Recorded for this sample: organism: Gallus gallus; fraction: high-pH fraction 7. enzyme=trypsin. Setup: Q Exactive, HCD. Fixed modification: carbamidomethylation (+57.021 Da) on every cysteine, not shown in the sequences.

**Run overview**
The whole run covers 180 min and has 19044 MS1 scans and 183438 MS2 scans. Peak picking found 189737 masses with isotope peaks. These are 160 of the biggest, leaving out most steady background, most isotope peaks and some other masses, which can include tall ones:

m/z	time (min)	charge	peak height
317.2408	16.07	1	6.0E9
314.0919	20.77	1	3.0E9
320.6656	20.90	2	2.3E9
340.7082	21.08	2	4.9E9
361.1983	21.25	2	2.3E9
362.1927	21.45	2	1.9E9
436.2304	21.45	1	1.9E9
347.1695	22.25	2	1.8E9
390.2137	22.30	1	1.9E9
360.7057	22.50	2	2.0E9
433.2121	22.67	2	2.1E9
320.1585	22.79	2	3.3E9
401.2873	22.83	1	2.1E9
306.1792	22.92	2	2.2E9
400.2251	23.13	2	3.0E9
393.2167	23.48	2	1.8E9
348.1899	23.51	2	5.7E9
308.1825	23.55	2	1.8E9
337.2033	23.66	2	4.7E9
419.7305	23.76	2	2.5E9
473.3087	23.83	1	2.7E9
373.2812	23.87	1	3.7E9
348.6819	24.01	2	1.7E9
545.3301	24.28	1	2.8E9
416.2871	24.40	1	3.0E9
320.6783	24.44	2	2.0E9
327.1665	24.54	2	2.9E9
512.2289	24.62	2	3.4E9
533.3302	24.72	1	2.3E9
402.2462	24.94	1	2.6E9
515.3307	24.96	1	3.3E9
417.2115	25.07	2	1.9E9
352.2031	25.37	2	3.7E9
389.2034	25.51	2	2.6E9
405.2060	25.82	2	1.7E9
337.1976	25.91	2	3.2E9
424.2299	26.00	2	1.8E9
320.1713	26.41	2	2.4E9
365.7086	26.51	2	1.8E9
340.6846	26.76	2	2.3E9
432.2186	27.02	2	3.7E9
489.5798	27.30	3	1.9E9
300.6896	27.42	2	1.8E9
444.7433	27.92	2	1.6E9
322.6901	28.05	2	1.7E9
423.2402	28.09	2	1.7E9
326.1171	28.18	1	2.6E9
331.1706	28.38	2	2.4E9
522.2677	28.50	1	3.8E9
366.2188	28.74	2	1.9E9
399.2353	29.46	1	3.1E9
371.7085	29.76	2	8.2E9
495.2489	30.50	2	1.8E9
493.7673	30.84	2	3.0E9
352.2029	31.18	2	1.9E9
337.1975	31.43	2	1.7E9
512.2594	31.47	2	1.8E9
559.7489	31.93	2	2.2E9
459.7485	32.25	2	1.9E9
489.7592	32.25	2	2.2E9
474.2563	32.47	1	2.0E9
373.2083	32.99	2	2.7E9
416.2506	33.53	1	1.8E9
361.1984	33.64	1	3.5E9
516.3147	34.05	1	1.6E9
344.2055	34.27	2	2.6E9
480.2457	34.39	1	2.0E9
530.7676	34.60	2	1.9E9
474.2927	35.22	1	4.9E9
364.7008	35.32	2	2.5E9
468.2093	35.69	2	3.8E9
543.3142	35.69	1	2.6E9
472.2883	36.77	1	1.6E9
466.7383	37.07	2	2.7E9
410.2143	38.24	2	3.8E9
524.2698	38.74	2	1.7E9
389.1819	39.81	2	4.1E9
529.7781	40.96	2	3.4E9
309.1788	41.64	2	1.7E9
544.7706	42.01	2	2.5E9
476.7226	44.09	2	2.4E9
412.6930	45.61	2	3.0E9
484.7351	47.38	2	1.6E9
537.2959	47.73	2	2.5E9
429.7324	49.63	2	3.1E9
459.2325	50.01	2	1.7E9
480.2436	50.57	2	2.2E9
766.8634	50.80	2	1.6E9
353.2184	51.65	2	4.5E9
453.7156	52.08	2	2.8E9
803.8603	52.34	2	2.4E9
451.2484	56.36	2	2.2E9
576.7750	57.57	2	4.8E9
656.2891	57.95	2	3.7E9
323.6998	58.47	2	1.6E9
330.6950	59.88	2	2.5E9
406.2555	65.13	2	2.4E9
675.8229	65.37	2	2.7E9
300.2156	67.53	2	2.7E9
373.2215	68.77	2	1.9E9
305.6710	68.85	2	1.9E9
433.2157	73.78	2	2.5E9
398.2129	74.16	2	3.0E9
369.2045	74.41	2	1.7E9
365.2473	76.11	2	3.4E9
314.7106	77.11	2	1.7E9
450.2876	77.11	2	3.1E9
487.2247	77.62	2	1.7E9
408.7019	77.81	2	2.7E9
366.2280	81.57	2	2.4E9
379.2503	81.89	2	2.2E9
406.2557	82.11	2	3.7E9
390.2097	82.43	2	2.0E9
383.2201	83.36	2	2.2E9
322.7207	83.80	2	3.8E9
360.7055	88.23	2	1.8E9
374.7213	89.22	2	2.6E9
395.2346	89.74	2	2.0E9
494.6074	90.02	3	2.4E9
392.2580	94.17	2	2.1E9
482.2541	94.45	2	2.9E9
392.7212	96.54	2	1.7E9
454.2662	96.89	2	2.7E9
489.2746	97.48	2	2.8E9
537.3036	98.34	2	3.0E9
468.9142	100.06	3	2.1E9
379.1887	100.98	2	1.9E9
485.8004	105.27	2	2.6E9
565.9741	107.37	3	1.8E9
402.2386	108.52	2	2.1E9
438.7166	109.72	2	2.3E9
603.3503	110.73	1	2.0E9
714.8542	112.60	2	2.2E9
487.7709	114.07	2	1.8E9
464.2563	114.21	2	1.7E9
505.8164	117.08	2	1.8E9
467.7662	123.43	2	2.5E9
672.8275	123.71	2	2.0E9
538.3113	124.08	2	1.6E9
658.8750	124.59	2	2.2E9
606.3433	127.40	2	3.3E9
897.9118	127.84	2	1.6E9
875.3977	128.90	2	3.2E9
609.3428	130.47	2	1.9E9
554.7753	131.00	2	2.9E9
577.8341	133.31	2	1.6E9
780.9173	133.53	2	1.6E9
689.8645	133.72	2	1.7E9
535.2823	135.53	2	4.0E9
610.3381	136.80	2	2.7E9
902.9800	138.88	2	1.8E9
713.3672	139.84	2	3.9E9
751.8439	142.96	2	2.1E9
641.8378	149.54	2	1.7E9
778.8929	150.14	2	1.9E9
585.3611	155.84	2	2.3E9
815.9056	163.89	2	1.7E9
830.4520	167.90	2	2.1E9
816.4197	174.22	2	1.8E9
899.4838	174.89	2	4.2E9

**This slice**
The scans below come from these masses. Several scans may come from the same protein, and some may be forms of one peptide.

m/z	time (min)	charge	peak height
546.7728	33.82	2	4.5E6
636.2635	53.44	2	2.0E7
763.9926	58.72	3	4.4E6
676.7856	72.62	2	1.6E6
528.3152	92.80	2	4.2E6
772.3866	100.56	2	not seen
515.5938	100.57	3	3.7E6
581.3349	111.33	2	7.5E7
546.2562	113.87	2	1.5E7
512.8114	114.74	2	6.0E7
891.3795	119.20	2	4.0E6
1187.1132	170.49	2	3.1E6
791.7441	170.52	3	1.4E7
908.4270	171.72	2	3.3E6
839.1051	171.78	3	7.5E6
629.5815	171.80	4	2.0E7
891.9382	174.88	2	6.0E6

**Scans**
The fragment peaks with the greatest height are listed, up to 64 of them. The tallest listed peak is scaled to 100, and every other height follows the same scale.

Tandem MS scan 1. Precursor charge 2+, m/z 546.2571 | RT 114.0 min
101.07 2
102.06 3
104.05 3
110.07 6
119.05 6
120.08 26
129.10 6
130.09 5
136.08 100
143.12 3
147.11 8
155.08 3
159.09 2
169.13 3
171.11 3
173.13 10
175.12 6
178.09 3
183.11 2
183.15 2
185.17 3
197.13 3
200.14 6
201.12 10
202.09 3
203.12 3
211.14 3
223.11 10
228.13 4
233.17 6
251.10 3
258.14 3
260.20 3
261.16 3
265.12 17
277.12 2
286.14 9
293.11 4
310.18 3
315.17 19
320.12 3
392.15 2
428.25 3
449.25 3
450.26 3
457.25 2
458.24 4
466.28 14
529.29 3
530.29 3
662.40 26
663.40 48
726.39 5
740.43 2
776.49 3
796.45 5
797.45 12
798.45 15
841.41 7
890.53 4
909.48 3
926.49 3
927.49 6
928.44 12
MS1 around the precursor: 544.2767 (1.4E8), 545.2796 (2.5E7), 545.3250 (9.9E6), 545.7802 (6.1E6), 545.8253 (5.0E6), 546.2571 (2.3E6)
Annotation:
ion	m/z
y(1)+	147.11
y(2)+	260.20
y(5)+	726.39
y(6)+	841.41
y(7)+	928.44
b(2)+	251.10
y(1)-H2O+	129.10
y(1)-NH3+	130.09
a(2)+	223.11
internal-DFE	392.15
Imm-E	102.06
Imm-F	120.08
Imm-Y	136.08
Imm-W	159.09
Potential peptides: {"YSDFEW[Trp->Kynurenin]LK": "70%"}

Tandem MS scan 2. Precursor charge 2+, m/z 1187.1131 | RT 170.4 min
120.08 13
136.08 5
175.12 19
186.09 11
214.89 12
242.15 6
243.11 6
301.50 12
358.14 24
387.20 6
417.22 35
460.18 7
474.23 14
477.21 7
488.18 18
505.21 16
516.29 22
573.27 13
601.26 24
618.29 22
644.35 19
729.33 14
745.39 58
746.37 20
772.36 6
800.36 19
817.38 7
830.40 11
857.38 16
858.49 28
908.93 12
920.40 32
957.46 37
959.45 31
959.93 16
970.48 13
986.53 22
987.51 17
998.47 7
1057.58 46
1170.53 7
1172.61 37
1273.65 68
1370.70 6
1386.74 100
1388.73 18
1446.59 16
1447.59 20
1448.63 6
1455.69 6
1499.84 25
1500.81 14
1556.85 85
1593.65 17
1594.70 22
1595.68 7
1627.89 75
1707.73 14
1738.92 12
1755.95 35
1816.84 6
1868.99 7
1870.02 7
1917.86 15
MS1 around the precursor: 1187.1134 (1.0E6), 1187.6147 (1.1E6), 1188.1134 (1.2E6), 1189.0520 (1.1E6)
Annotation:
ion	m/z
y(1)+	175.12
y(3)+	417.22
y(4)+	516.29
y(5)+	644.35
y(6)+	745.39
y(7)+	858.49
y(8)+	986.53
y(9)+	1057.58
y(10)+	1172.61
y(11)+	1273.65
y(12)+	1386.74
y(13)+	1499.84
y(14)+	1556.85
y(15)+	1627.89
y(16)+	1755.95
y(17)+	1868.99
b(2)+	186.09
b(3)+	243.11
b(4)+	358.14
b(5)+	505.21
b(6)+	618.29
b(8)+	817.38
b(10)+	987.51
y(16)-NH3+	1738.92
b(5)-NH3+	488.18
b(6)-NH3+	601.26
b(7)-NH3+	729.33
b(8)-NH3+	800.36
b(9)-NH3+	857.38
b(10)-NH3+	970.48
a(5)+	477.21
internal-LQ	242.15
Imm-F	120.08
Potential peptides: {"NAGDFLQAGILTDAQITQVNQR": "99%"}

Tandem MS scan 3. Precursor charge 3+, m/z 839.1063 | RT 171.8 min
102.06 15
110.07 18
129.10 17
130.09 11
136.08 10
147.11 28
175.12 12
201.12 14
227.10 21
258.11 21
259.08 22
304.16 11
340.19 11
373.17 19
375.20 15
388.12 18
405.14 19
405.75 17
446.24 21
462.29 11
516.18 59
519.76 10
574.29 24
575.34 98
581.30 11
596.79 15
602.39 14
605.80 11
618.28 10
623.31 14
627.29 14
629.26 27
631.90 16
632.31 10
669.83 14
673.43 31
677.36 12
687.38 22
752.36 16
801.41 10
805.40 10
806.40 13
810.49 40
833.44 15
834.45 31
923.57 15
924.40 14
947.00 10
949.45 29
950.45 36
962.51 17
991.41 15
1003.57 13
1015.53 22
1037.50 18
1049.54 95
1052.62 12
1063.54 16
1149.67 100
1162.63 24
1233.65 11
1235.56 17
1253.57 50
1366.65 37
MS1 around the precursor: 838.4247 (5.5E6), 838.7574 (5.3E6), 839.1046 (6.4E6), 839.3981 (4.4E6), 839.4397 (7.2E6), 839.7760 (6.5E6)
Annotation:
ion	m/z
y(1)+	147.11
y(6)+	602.39
y(7)+	673.43
y(8)+	810.49
y(8)++	405.75
y(9)+	923.57
y(9)++	462.29
y(10)+	1052.62
y(11)+	1149.67
y(11)++	575.34
y(18)++	947.00
y(19)++	1015.53
y(23)+++	801.41
b(2)+	201.12
b(4)+	373.17
b(6)+	623.31
b(7)+	752.36
b(10)+	1037.50
b(12)+	1253.57
b(12)++	627.29
b(13)+	1366.65
y(1)-H2O+	129.10
y(1)-NH3+	130.09
b(12)-H2O+	1235.56
b(12)-H2O++	618.28
internal-PE	227.10
internal-ELP	340.19
Imm-E	102.06
Imm-H	110.07
Potential peptides: {"ISGDIHEGDLSELPELHALTAGLK": "99%"}

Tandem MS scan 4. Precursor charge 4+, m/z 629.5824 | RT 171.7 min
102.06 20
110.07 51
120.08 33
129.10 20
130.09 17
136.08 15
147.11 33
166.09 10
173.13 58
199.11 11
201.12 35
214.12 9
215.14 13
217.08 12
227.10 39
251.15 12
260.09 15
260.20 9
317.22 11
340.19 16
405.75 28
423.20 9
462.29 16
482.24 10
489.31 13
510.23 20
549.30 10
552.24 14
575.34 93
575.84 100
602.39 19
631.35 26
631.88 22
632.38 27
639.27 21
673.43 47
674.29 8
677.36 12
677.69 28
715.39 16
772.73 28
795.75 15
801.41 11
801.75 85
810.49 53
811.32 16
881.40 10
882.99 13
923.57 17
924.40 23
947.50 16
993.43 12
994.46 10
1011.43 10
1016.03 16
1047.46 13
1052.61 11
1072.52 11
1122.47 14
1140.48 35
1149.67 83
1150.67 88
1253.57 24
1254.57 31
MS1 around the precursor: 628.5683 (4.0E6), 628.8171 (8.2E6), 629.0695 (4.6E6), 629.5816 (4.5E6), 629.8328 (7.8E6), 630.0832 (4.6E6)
The same neutral mass as scan 3, in a different charge state and at about the same time. Recurring here: that scan's y(8)+, y(8)++, y(9)+, y(9)++, y(10)+, y(11)+, y(11)++ and y(23)+++.
Annotation:
ion	m/z
y(1)+	147.11
y(2)+	260.20
y(3)+	317.22
y(5)+	489.31
y(6)+	602.39
y(7)+	673.43
y(8)+	810.49
y(8)++	405.75
y(9)+	923.57
y(9)++	462.29
y(10)+	1052.61
y(11)+	1149.67
y(11)++	575.34
y(12)++	631.88
y(19)+++	677.36
y(23)+++	801.41
b(2)+	201.12
b(9)+	924.40
b(12)+	1253.57
y(1)-H2O+	129.10
y(1)-NH3+	130.09
a(2)+	173.13
internal-PE-CO	199.11
internal-LT	215.14
internal-SE	217.08
internal-PE	227.10
internal-IH	251.15
internal-SGD	260.09
internal-ELP	340.19
internal-GDIH	423.20
Imm-E	102.06
Imm-H	110.07
y(11)++ M+1	575.84
y(12)++ M+1	632.38
y(19)+++ M+1	677.69
y(11)+ M+1	1150.67
b(12)+ M+1	1254.57
Potential peptides: {"ISGDIHEGDLSELPELHALTAGLK": "99%"}

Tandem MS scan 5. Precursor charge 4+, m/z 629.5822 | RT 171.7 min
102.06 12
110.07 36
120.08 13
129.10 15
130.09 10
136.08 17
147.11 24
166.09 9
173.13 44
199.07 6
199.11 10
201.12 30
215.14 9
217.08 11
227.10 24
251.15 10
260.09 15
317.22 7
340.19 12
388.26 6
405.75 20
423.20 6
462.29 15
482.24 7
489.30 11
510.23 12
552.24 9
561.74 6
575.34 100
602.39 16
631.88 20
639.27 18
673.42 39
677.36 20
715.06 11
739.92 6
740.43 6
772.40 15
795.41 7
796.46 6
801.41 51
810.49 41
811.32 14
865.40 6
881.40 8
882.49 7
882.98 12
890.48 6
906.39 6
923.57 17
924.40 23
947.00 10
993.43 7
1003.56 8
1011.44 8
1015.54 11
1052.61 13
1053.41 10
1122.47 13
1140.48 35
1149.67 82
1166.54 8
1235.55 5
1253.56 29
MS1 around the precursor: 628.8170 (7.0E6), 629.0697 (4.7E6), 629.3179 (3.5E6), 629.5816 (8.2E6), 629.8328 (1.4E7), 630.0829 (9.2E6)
The same precursor as scan 4 and at about the same time. The peaks in common include that scan's y(9)+, y(9)++, y(10)+, y(11)+, y(11)++, y(12)++, y(19)+++ and y(23)+++.
Annotation:
ion	m/z
y(1)+	147.11
y(3)+	317.22
y(4)+	388.26
y(5)+	489.30
y(6)+	602.39
y(7)+	673.42
y(8)+	810.49
y(8)++	405.75
y(9)+	923.57
y(9)++	462.29
y(10)+	1052.61
y(11)+	1149.67
y(11)++	575.34
y(12)++	631.88
y(14)++	739.92
y(15)++	796.46
y(17)++	882.49
y(18)++	947.00
y(19)++	1015.54
y(19)+++	677.36
y(20)+++	715.06
y(22)+++	772.40
y(23)+++	801.41
b(2)+	201.12
b(9)+	924.40
b(12)+	1253.56
y(1)-H2O+	129.10
y(1)-NH3+	130.09
b(9)-H2O+	906.39
b(12)-H2O+	1235.55
a(2)+	173.13
internal-SE-H2O	199.07
internal-PE-CO	199.11
internal-LT	215.14
internal-SE	217.08
internal-PE	227.10
internal-IH	251.15
internal-SGD	260.09
internal-ELP	340.19
internal-GDIH	423.20
Imm-E	102.06
Imm-H	110.07
Potential peptides: {"ISGDIHEGDLSELPELHALTAGLK": "99%"}

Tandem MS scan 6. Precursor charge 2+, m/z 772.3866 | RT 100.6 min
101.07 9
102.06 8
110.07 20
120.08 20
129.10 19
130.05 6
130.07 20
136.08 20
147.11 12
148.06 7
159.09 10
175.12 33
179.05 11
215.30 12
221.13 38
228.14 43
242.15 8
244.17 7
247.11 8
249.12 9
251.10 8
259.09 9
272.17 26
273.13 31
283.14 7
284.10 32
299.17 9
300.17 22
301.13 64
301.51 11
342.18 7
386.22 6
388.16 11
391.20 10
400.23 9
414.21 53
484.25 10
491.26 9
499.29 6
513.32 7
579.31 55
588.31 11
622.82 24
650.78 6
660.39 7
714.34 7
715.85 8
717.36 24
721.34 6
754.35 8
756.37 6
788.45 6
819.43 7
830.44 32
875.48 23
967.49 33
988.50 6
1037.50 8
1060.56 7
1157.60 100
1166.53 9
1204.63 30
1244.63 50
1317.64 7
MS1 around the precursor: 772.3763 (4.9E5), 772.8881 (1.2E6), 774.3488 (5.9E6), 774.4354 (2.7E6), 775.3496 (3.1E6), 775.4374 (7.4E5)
Annotation:
ion	m/z
y(1)+	175.12
y(5)+	588.31
y(6)+	717.36
y(7)+	830.44
y(8)+	967.49
y(8)++	484.25
y(11)++	715.85
b(2)+	228.14
b(3)+	391.20
b(5)+	714.34
b(6)++	414.21
Imm-Q	101.07
Imm-E	102.06
Imm-H	110.07
Imm-Y	136.08
Imm-W	159.09
Potential peptides: {"INYWHLETPSQR": "98%"}

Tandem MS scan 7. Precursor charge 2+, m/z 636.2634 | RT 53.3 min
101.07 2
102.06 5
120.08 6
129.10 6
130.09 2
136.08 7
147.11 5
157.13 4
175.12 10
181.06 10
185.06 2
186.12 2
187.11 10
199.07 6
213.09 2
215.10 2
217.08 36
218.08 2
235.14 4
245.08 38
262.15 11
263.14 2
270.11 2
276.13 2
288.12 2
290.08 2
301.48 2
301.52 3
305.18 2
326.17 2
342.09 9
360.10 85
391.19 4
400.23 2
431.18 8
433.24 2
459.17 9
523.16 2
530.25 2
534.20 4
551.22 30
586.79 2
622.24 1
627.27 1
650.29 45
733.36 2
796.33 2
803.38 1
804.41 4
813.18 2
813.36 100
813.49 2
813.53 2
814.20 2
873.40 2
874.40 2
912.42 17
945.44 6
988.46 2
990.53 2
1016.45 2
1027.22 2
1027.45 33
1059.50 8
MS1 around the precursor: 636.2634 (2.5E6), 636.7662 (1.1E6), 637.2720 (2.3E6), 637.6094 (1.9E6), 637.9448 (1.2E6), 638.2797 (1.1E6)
Annotation:
ion	m/z
y(1)+	175.12
y(2)+	262.15
y(3)+	391.19
y(4)+	551.22
y(5)+	650.29
y(6)+	813.36
y(7)+	912.42
y(8)+	1027.45
b(2)+	245.08
b(3)+	360.10
b(4)+	459.17
b(5)+	622.24
y(4)-NH3+	534.20
y(6)-NH3+	796.33
b(3)-H2O+	342.09
a(2)+	217.08
a(4)+	431.18
p-H2O++	627.27
internal-DV-CO	187.11
internal-DV	215.10
internal-VY-CO	235.14
internal-VY	263.14
internal-CE	290.08
Imm-E	102.06
Imm-Y	136.08
Potential peptides: {"DEDVYVCESR": "99%"}

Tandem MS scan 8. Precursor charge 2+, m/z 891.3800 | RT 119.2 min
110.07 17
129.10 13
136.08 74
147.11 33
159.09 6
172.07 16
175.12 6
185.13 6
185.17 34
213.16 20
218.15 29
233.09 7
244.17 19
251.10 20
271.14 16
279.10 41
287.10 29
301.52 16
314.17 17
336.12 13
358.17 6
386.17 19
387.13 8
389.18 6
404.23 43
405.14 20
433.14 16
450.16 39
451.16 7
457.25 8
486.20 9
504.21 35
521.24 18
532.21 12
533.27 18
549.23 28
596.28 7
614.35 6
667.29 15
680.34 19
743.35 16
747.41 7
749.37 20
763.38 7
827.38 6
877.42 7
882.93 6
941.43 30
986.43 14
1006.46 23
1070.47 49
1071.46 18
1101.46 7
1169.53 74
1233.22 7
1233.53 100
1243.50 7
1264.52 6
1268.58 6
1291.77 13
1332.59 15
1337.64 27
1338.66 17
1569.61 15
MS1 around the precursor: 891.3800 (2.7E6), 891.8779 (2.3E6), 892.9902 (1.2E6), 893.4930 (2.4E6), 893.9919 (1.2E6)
Annotation:
ion	m/z
y(1)+	147.11
y(2)+	218.15
y(3)+	404.23
y(4)+	533.27
y(5)+	680.34
y(6)+	827.38
y(7)+	941.43
y(8)+	1070.47
y(9)+	1233.53
y(10)+	1332.59
b(2)+	279.10
b(3)+	336.12
b(4)+	450.16
b(5)+	549.23
y(1)-H2O+	129.10
y(6)-CH4SO+	763.38
y(7)-CH4SO+	877.42
y(9)-CH4SO+	1169.53
b(4)-NH3+	433.14
b(5)-NH3+	532.21
a(2)+	251.10
a(5)+	521.24
internal-GN	172.07
internal-GNV	271.14
internal-DGN	287.10
internal-DGNV	386.17
Imm-Y	136.08
Imm-W	159.09
Potential peptides: {"YDGNVYENM[Oxidation]FEWAK": "99%"}

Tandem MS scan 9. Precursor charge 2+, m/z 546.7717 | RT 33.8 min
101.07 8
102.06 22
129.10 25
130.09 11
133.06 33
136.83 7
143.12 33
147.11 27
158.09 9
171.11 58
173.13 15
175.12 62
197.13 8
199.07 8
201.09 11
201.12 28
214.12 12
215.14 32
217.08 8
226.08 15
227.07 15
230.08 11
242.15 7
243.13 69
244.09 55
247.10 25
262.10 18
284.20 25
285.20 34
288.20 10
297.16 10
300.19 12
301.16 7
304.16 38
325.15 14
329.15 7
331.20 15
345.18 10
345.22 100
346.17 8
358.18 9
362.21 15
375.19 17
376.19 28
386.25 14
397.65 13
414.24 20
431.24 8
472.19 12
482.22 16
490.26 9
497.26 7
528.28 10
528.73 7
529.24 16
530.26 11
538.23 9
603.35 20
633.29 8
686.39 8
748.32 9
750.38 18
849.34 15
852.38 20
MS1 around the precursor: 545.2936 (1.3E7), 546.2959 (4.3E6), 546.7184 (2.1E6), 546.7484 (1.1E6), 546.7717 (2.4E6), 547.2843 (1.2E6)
Annotation: none made
Potential peptides: unassigned

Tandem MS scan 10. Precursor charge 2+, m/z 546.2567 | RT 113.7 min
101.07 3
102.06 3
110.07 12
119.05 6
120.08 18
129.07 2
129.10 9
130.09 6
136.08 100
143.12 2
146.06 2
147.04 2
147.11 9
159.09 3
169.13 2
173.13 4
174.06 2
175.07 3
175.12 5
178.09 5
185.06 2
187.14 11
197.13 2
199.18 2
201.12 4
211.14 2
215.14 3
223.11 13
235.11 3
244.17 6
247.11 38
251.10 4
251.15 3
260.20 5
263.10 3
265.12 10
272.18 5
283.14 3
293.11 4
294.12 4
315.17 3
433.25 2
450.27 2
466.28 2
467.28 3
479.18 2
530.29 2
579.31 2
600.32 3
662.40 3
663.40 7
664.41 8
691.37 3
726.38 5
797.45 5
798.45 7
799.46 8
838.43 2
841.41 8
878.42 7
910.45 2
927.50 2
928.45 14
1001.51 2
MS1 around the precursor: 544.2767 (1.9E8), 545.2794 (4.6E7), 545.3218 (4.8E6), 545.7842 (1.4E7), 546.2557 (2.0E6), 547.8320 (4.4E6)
Annotation:
ion	m/z
y(1)+	147.11
y(2)+	260.20
y(3)+	450.27
y(4)+	579.31
y(5)+	726.38
y(6)+	841.41
y(7)+	928.45
b(2)+	251.10
y(1)-H2O+	129.10
y(1)-NH3+	130.09
y(3)-NH3+	433.25
a(2)+	223.11
internal-DF-CO	235.11
internal-DF	263.10
internal-SDFE	479.18
Imm-E	102.06
Imm-F	120.08
Imm-Y	136.08
Imm-W	159.09
Potential peptides: {"YSDFEW[Trp->Kynurenin]LK": "90%"}

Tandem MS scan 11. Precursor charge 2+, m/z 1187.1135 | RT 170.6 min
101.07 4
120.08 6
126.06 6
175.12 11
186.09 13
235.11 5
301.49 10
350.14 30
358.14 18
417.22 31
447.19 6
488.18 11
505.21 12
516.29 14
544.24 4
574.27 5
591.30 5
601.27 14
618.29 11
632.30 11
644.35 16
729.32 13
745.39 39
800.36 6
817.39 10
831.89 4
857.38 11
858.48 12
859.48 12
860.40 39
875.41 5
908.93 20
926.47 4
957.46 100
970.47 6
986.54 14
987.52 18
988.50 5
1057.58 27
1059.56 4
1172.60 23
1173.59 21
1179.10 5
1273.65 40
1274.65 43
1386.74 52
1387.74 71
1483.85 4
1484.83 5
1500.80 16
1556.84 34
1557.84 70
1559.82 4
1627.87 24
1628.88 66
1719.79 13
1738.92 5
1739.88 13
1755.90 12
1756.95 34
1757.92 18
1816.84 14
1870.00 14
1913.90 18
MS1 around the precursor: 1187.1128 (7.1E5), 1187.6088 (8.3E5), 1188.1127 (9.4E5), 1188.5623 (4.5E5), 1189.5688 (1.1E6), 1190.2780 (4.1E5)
The same precursor as scan 2 and at about the same time. Shared peaks include scan 2's y(7)+, y(8)+, y(9)+, y(10)+, y(11)+, y(12)+, y(14)+ and y(15)+.
Annotation:
ion	m/z
y(1)+	175.12
y(3)+	417.22
y(4)+	516.29
y(5)+	644.35
y(6)+	745.39
y(7)+	858.48
y(8)+	986.54
y(9)+	1057.58
y(10)+	1172.60
y(11)+	1273.65
y(12)+	1386.74
y(14)+	1556.84
y(15)+	1627.87
b(2)+	186.09
b(4)+	358.14
b(5)+	505.21
b(6)+	618.29
b(8)+	817.39
y(16)-NH3+	1738.92
b(5)-NH3+	488.18
b(6)-NH3+	601.27
b(7)-NH3+	729.32
b(8)-NH3+	800.36
b(9)-NH3+	857.38
b(10)-NH3+	970.47
Imm-Q	101.07
Imm-F	120.08
y(7)+ M+1	859.48
y(11)+ M+1	1274.65
y(12)+ M+1	1387.74
Potential peptides: {"NAGDFLQAGILTDAQITQVNQR": "99%"}

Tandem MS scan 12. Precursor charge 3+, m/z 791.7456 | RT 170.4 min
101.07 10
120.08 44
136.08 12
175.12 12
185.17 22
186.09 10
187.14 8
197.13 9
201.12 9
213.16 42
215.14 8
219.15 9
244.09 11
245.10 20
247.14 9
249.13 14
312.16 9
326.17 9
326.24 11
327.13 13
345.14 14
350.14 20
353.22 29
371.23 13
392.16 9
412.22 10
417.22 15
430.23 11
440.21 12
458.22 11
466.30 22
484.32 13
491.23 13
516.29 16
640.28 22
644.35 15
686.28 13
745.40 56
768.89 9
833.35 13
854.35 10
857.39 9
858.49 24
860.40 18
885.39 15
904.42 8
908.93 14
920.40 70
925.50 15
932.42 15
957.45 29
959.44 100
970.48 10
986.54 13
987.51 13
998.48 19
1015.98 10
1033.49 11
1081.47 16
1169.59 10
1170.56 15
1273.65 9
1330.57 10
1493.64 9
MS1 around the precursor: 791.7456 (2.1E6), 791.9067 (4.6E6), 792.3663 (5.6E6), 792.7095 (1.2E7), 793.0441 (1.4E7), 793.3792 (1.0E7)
Same neutral mass as scan 11, at another charge and at about the same time. The peaks in common include that scan's y(1)+, y(3)+, y(4)+, y(5)+, y(6)+, y(7)+, y(8)+ and y(11)+.
Annotation:
ion	m/z
y(1)+	175.12
y(3)+	417.22
y(4)+	516.29
y(5)+	644.35
y(6)+	745.40
y(7)+	858.49
y(8)+	986.54
y(11)+	1273.65
b(2)+	186.09
b(9)-NH3+	857.39
b(10)-NH3+	970.48
internal-AGD	244.09
Imm-Q	101.07
Imm-F	120.08
Potential peptides: {"NAGDFLQAGILTDAQITQVNQR": "90%"}

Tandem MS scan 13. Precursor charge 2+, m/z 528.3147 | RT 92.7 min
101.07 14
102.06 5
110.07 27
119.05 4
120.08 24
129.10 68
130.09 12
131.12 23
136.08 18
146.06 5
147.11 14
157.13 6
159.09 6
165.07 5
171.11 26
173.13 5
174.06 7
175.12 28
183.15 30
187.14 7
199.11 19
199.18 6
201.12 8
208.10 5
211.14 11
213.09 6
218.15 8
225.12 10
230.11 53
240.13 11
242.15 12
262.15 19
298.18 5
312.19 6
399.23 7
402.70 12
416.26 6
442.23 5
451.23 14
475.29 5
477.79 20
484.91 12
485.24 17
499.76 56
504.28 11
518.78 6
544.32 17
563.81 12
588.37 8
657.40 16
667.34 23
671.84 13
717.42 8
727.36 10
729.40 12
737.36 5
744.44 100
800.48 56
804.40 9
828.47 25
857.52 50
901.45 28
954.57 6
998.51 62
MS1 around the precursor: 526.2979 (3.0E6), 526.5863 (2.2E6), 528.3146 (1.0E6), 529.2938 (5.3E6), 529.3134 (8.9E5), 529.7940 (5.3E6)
Annotation:
ion	m/z
y(1)+	175.12
y(3)+	416.26
y(4)+	544.32
y(5)+	657.40
y(6)+	744.44
y(7)+	857.52
y(8)+	954.57
y(8)++	477.79
b(2)+	199.11
b(3)+	312.19
b(4)+	399.23
a(2)+	171.11
internal-PIS	298.18
Imm-Q	101.07
Potential peptides: {"TPISLQQIR": "99%"}

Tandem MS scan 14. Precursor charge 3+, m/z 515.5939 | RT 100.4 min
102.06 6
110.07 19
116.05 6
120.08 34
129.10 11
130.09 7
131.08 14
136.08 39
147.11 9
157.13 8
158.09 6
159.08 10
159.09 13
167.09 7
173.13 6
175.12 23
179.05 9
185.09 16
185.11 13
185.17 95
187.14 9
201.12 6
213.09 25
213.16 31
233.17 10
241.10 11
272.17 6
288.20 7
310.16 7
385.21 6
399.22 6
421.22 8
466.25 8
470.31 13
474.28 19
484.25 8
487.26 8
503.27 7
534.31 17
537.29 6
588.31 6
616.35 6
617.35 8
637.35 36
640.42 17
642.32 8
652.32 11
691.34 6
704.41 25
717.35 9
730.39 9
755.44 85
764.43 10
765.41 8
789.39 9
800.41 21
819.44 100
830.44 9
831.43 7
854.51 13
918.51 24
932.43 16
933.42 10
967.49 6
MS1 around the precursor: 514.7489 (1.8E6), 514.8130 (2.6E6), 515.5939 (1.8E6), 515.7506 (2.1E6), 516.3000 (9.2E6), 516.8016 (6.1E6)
Annotation:
ion	m/z
y(1)+	175.12
y(4)+	487.26
y(5)+	588.31
y(6)+	717.35
y(7)+	830.44
y(8)+	967.49
y(8)++	484.25
y(1)-NH3+	158.09
Imm-E	102.06
Imm-H	110.07
Imm-Y	136.08
Imm-W	159.09
Potential peptides: {"INYWHLETPSQR with an M+1 precursor": "90%"}

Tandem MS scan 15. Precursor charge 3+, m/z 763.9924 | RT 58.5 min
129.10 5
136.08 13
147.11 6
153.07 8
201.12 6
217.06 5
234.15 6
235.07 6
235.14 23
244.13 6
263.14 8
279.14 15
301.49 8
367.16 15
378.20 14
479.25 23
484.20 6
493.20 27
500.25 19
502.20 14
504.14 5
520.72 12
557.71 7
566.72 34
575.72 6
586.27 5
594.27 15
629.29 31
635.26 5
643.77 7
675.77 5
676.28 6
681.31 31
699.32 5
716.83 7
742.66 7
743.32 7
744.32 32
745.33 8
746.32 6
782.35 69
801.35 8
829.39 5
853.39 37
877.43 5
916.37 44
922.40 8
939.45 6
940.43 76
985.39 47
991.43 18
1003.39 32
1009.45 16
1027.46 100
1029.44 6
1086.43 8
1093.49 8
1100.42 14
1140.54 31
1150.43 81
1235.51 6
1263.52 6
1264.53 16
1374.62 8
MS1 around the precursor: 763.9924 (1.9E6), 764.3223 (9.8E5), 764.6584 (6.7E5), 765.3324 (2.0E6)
Annotation:
ion	m/z
y(1)+	147.11
y(2)+	234.15
y(4)+	378.20
y(5)+	479.25
y(6)+	594.27
y(7)+	681.31
y(8)+	782.35
y(9)+	853.39
y(10)+	940.43
y(11)+	1027.46
y(12)+	1140.54
y(14)+	1374.62
y(15)++	745.33
b(4)+	500.25
b(5)+	629.29
b(6)+	744.32
b(7)+	801.35
b(8)+	916.37
b(9)+	1003.39
b(9)++	502.20
b(10)+	1150.43
b(10)++	575.72
b(11)+	1263.52
b(12)++	675.77
b(19)++	985.39
y(1)-H2O+	129.10
y(10)-H2O+	922.40
y(11)-H2O+	1009.45
b(9)-H2O++	493.20
b(10)-CH4SO+	1086.43
b(10)-H2O++	566.72
p-CH4SO+++	742.66
internal-IS	201.12
internal-SM[Oxidation]-H2O	217.06
internal-SM[Oxidation]	235.07
b(12)++ M+1	676.28
Potential peptides: {"RDDIEDGDSM[Oxidation]ISSATSDTGSSK": "99%"}

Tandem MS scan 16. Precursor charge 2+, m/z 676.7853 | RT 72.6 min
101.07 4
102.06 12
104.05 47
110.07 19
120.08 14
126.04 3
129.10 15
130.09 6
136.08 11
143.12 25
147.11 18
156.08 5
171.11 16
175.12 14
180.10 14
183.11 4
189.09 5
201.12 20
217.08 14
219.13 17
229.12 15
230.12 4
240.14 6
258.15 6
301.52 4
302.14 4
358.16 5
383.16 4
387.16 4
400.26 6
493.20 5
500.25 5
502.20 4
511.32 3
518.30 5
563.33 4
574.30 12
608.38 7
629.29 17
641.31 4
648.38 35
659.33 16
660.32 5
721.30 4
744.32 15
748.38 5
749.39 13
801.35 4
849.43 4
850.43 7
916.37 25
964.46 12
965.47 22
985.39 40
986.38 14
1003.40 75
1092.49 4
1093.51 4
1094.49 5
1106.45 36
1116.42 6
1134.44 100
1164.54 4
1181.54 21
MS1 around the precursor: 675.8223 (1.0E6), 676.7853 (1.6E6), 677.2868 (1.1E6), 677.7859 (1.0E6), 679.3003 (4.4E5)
Compared with scan 15, the neutral mass is about 937.40 Da lighter. Recurring here: scan 15's b(4)+, b(5)+, b(6)+, b(7)+, b(8)+, b(9)+ and b(9)++.
Annotation:
ion	m/z
y(2)+	219.13
b(3)+	387.16
b(4)+	500.25
b(5)+	629.29
b(6)+	744.32
b(7)+	801.35
b(8)+	916.37
b(9)+	1003.40
b(9)++	502.20
b(10)+	1134.44
y(2)-H2O+	201.12
b(9)-H2O+	985.39
b(9)-NH3+	986.38
b(9)-H2O++	493.20
a(10)+	1106.45
internal-DI	229.12
internal-DIE	358.16
Imm-E	102.06
Imm-M	104.05
Potential peptides: {"RDDIEDGDSMIS": "99%"}

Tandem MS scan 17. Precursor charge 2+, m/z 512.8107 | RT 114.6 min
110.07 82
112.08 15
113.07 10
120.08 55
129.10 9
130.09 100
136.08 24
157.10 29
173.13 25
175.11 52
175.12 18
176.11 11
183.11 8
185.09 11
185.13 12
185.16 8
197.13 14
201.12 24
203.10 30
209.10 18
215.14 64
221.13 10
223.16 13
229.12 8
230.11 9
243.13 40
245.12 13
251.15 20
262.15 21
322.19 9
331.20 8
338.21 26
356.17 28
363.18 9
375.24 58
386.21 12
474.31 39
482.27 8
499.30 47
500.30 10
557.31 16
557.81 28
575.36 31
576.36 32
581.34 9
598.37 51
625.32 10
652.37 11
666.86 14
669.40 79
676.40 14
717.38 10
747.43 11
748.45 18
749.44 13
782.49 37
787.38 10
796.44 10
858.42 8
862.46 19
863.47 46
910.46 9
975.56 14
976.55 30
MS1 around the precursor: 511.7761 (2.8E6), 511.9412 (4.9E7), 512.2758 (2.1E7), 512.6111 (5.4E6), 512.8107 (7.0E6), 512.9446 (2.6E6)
Annotation:
ion	m/z
y(2)+	230.11
y(3)+	386.21
y(4)+	499.30
y(5)+	598.37
y(6)+	669.40
y(7)+	782.49
b(2)+	243.13
y(4)-NH3+	482.27
y(5)-NH3+	581.34
y(6)-NH3+	652.37
b(3)-H2O+	338.21
a(2)+	215.14
Potential peptides: {"ELLAVIRPN": "99%"}

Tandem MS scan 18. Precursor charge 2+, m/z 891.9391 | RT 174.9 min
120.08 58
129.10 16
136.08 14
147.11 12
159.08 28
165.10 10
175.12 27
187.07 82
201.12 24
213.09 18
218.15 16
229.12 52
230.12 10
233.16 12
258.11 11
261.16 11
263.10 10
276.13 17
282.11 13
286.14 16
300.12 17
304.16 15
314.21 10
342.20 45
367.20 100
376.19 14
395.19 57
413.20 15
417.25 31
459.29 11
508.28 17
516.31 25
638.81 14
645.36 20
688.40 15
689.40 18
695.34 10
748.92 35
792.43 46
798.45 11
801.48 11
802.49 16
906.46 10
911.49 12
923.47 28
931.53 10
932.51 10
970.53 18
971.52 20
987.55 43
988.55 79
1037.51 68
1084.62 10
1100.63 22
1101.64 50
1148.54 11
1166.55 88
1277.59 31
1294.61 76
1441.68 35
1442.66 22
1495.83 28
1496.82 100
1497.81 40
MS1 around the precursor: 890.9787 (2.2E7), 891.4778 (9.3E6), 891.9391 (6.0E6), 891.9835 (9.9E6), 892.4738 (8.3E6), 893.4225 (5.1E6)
Annotation:
ion	m/z
y(1)+	175.12
y(2)+	304.16
y(3)+	417.25
y(4)+	516.31
y(5)+	645.36
y(6)+	792.43
y(7)+	923.47
y(8)+	1037.51
y(9)+	1166.55
y(10)+	1294.61
y(11)+	1441.68
b(2)+	229.12
b(3)+	342.20
y(9)-H2O+	1148.54
y(10)-NH3+	1277.59
y(10)-H2O++	638.81
a(2)+	201.12
a(3)+	314.21
internal-DLF	376.19
Imm-F	120.08
Potential peptides: {"LDLFQENMFEVLER": "99%"}

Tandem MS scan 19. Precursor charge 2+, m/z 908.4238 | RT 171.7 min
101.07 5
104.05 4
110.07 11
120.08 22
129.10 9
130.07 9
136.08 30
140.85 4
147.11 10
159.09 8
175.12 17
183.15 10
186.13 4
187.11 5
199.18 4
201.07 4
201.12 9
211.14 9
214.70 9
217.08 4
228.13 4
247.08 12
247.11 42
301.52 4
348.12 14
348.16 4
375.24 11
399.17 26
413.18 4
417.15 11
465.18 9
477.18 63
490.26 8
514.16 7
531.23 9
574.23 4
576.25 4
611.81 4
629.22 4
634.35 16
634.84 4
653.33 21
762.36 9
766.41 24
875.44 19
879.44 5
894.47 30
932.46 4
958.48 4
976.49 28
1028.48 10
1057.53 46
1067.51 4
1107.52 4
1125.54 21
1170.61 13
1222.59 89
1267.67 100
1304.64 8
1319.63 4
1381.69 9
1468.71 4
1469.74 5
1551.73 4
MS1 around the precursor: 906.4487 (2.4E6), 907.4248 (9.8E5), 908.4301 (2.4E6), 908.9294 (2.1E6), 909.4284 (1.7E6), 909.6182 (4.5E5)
Annotation:
ion	m/z
y(1)+	175.12
y(3)+	375.24
y(4)+	490.26
y(5)+	653.33
y(6)+	766.41
y(7)+	894.47
y(8)+	1057.53
y(9)+	1170.61
y(10)+	1267.67
y(10)++	634.35
y(11)+	1381.69
b(2)+	247.08
b(3)+	348.12
b(4)-H2O+	417.15
b(6)-NH3+	629.22
internal-PL-CO	183.15
internal-TV	201.12
internal-PL	211.14
internal-DT	217.08
Imm-Q	101.07
Imm-M	104.05
Imm-Y	136.08
Potential peptides: {"MDTSNPLYQLYDTVR": "90%"}

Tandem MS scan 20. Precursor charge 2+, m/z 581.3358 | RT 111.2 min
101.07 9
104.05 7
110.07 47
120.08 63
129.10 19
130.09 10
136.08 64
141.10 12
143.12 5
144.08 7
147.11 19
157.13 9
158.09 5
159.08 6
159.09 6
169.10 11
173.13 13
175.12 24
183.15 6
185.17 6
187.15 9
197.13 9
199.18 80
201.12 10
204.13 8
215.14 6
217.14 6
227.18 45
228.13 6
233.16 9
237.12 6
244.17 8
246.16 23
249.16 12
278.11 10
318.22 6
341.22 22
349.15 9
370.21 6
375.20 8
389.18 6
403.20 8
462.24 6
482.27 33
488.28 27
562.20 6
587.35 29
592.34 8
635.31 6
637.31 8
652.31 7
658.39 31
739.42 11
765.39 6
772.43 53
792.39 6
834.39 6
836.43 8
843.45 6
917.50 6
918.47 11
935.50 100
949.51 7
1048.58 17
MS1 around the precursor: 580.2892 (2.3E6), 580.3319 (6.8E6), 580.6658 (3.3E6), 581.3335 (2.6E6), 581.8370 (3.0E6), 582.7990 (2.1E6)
Annotation:
ion	m/z
y(1)+	175.12
y(2)+	246.16
y(3)+	375.20
y(4)+	488.28
y(5)+	587.35
y(6)+	658.39
y(7)+	772.43
y(8)+	935.50
y(9)+	1048.58
b(2)+	227.18
y(1)-NH3+	158.09
y(8)-NH3+	918.47
a(2)+	199.18
internal-YN	278.11
internal-YNA	349.15
internal-LYNA	462.24
Imm-Y	136.08
Potential peptides: {"ILYNAVLEAR": "99%"}

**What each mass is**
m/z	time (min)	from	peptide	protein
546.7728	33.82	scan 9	unknown	-
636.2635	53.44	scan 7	DEDVYVCESR	PBRM1
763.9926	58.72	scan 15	RDDIEDGDSM[Oxidation]ISSATSDTGSSK	PBRM1
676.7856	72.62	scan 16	RDDIEDGDSMIS	PBRM1
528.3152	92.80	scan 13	TPISLQQIR	PBRM1
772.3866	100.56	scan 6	INYWHLETPSQR	KAT2B
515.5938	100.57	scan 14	INYWHLETPSQR with an M+1 precursor	KAT2B
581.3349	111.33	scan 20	ILYNAVLEAR	PBRM1
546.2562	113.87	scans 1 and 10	YSDFEW[Trp->Kynurenin]LK	SNX12
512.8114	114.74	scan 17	ELLAVIRPN	ACOX1
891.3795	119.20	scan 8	YDGNVYENM[Oxidation]FEWAK	ACOX1
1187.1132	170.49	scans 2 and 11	NAGDFLQAGILTDAQITQVNQR	ACOX1
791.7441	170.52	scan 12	NAGDFLQAGILTDAQITQVNQR	ACOX1
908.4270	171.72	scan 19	MDTSNPLYQLYDTVR	PBRM1
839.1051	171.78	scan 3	ISGDIHEGDLSELPELHALTAGLK	ACOX1
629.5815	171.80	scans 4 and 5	ISGDIHEGDLSELPELHALTAGLK	ACOX1
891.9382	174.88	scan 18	LDLFQENMFEVLER	PBRM1

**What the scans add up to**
- Scans 2, 3, 4, 5, 8, 11, 12 and 17: 4 peptides of Acyl-coenzyme A oxidase (ACOX1, A0A8V1AKL4). These scans cover residues 439-462, 654-675, 678-686 and 708-721 of its 745 residues.
- Scans 7, 13, 15, 16, 18, 19 and 20: 7 peptides of Protein polybromo-1 (PBRM1, Q90941). These scans cover residues 378-392, 424-432, 488-509, 523-532, 835-848 and 1051-1060 of its 1633 residues.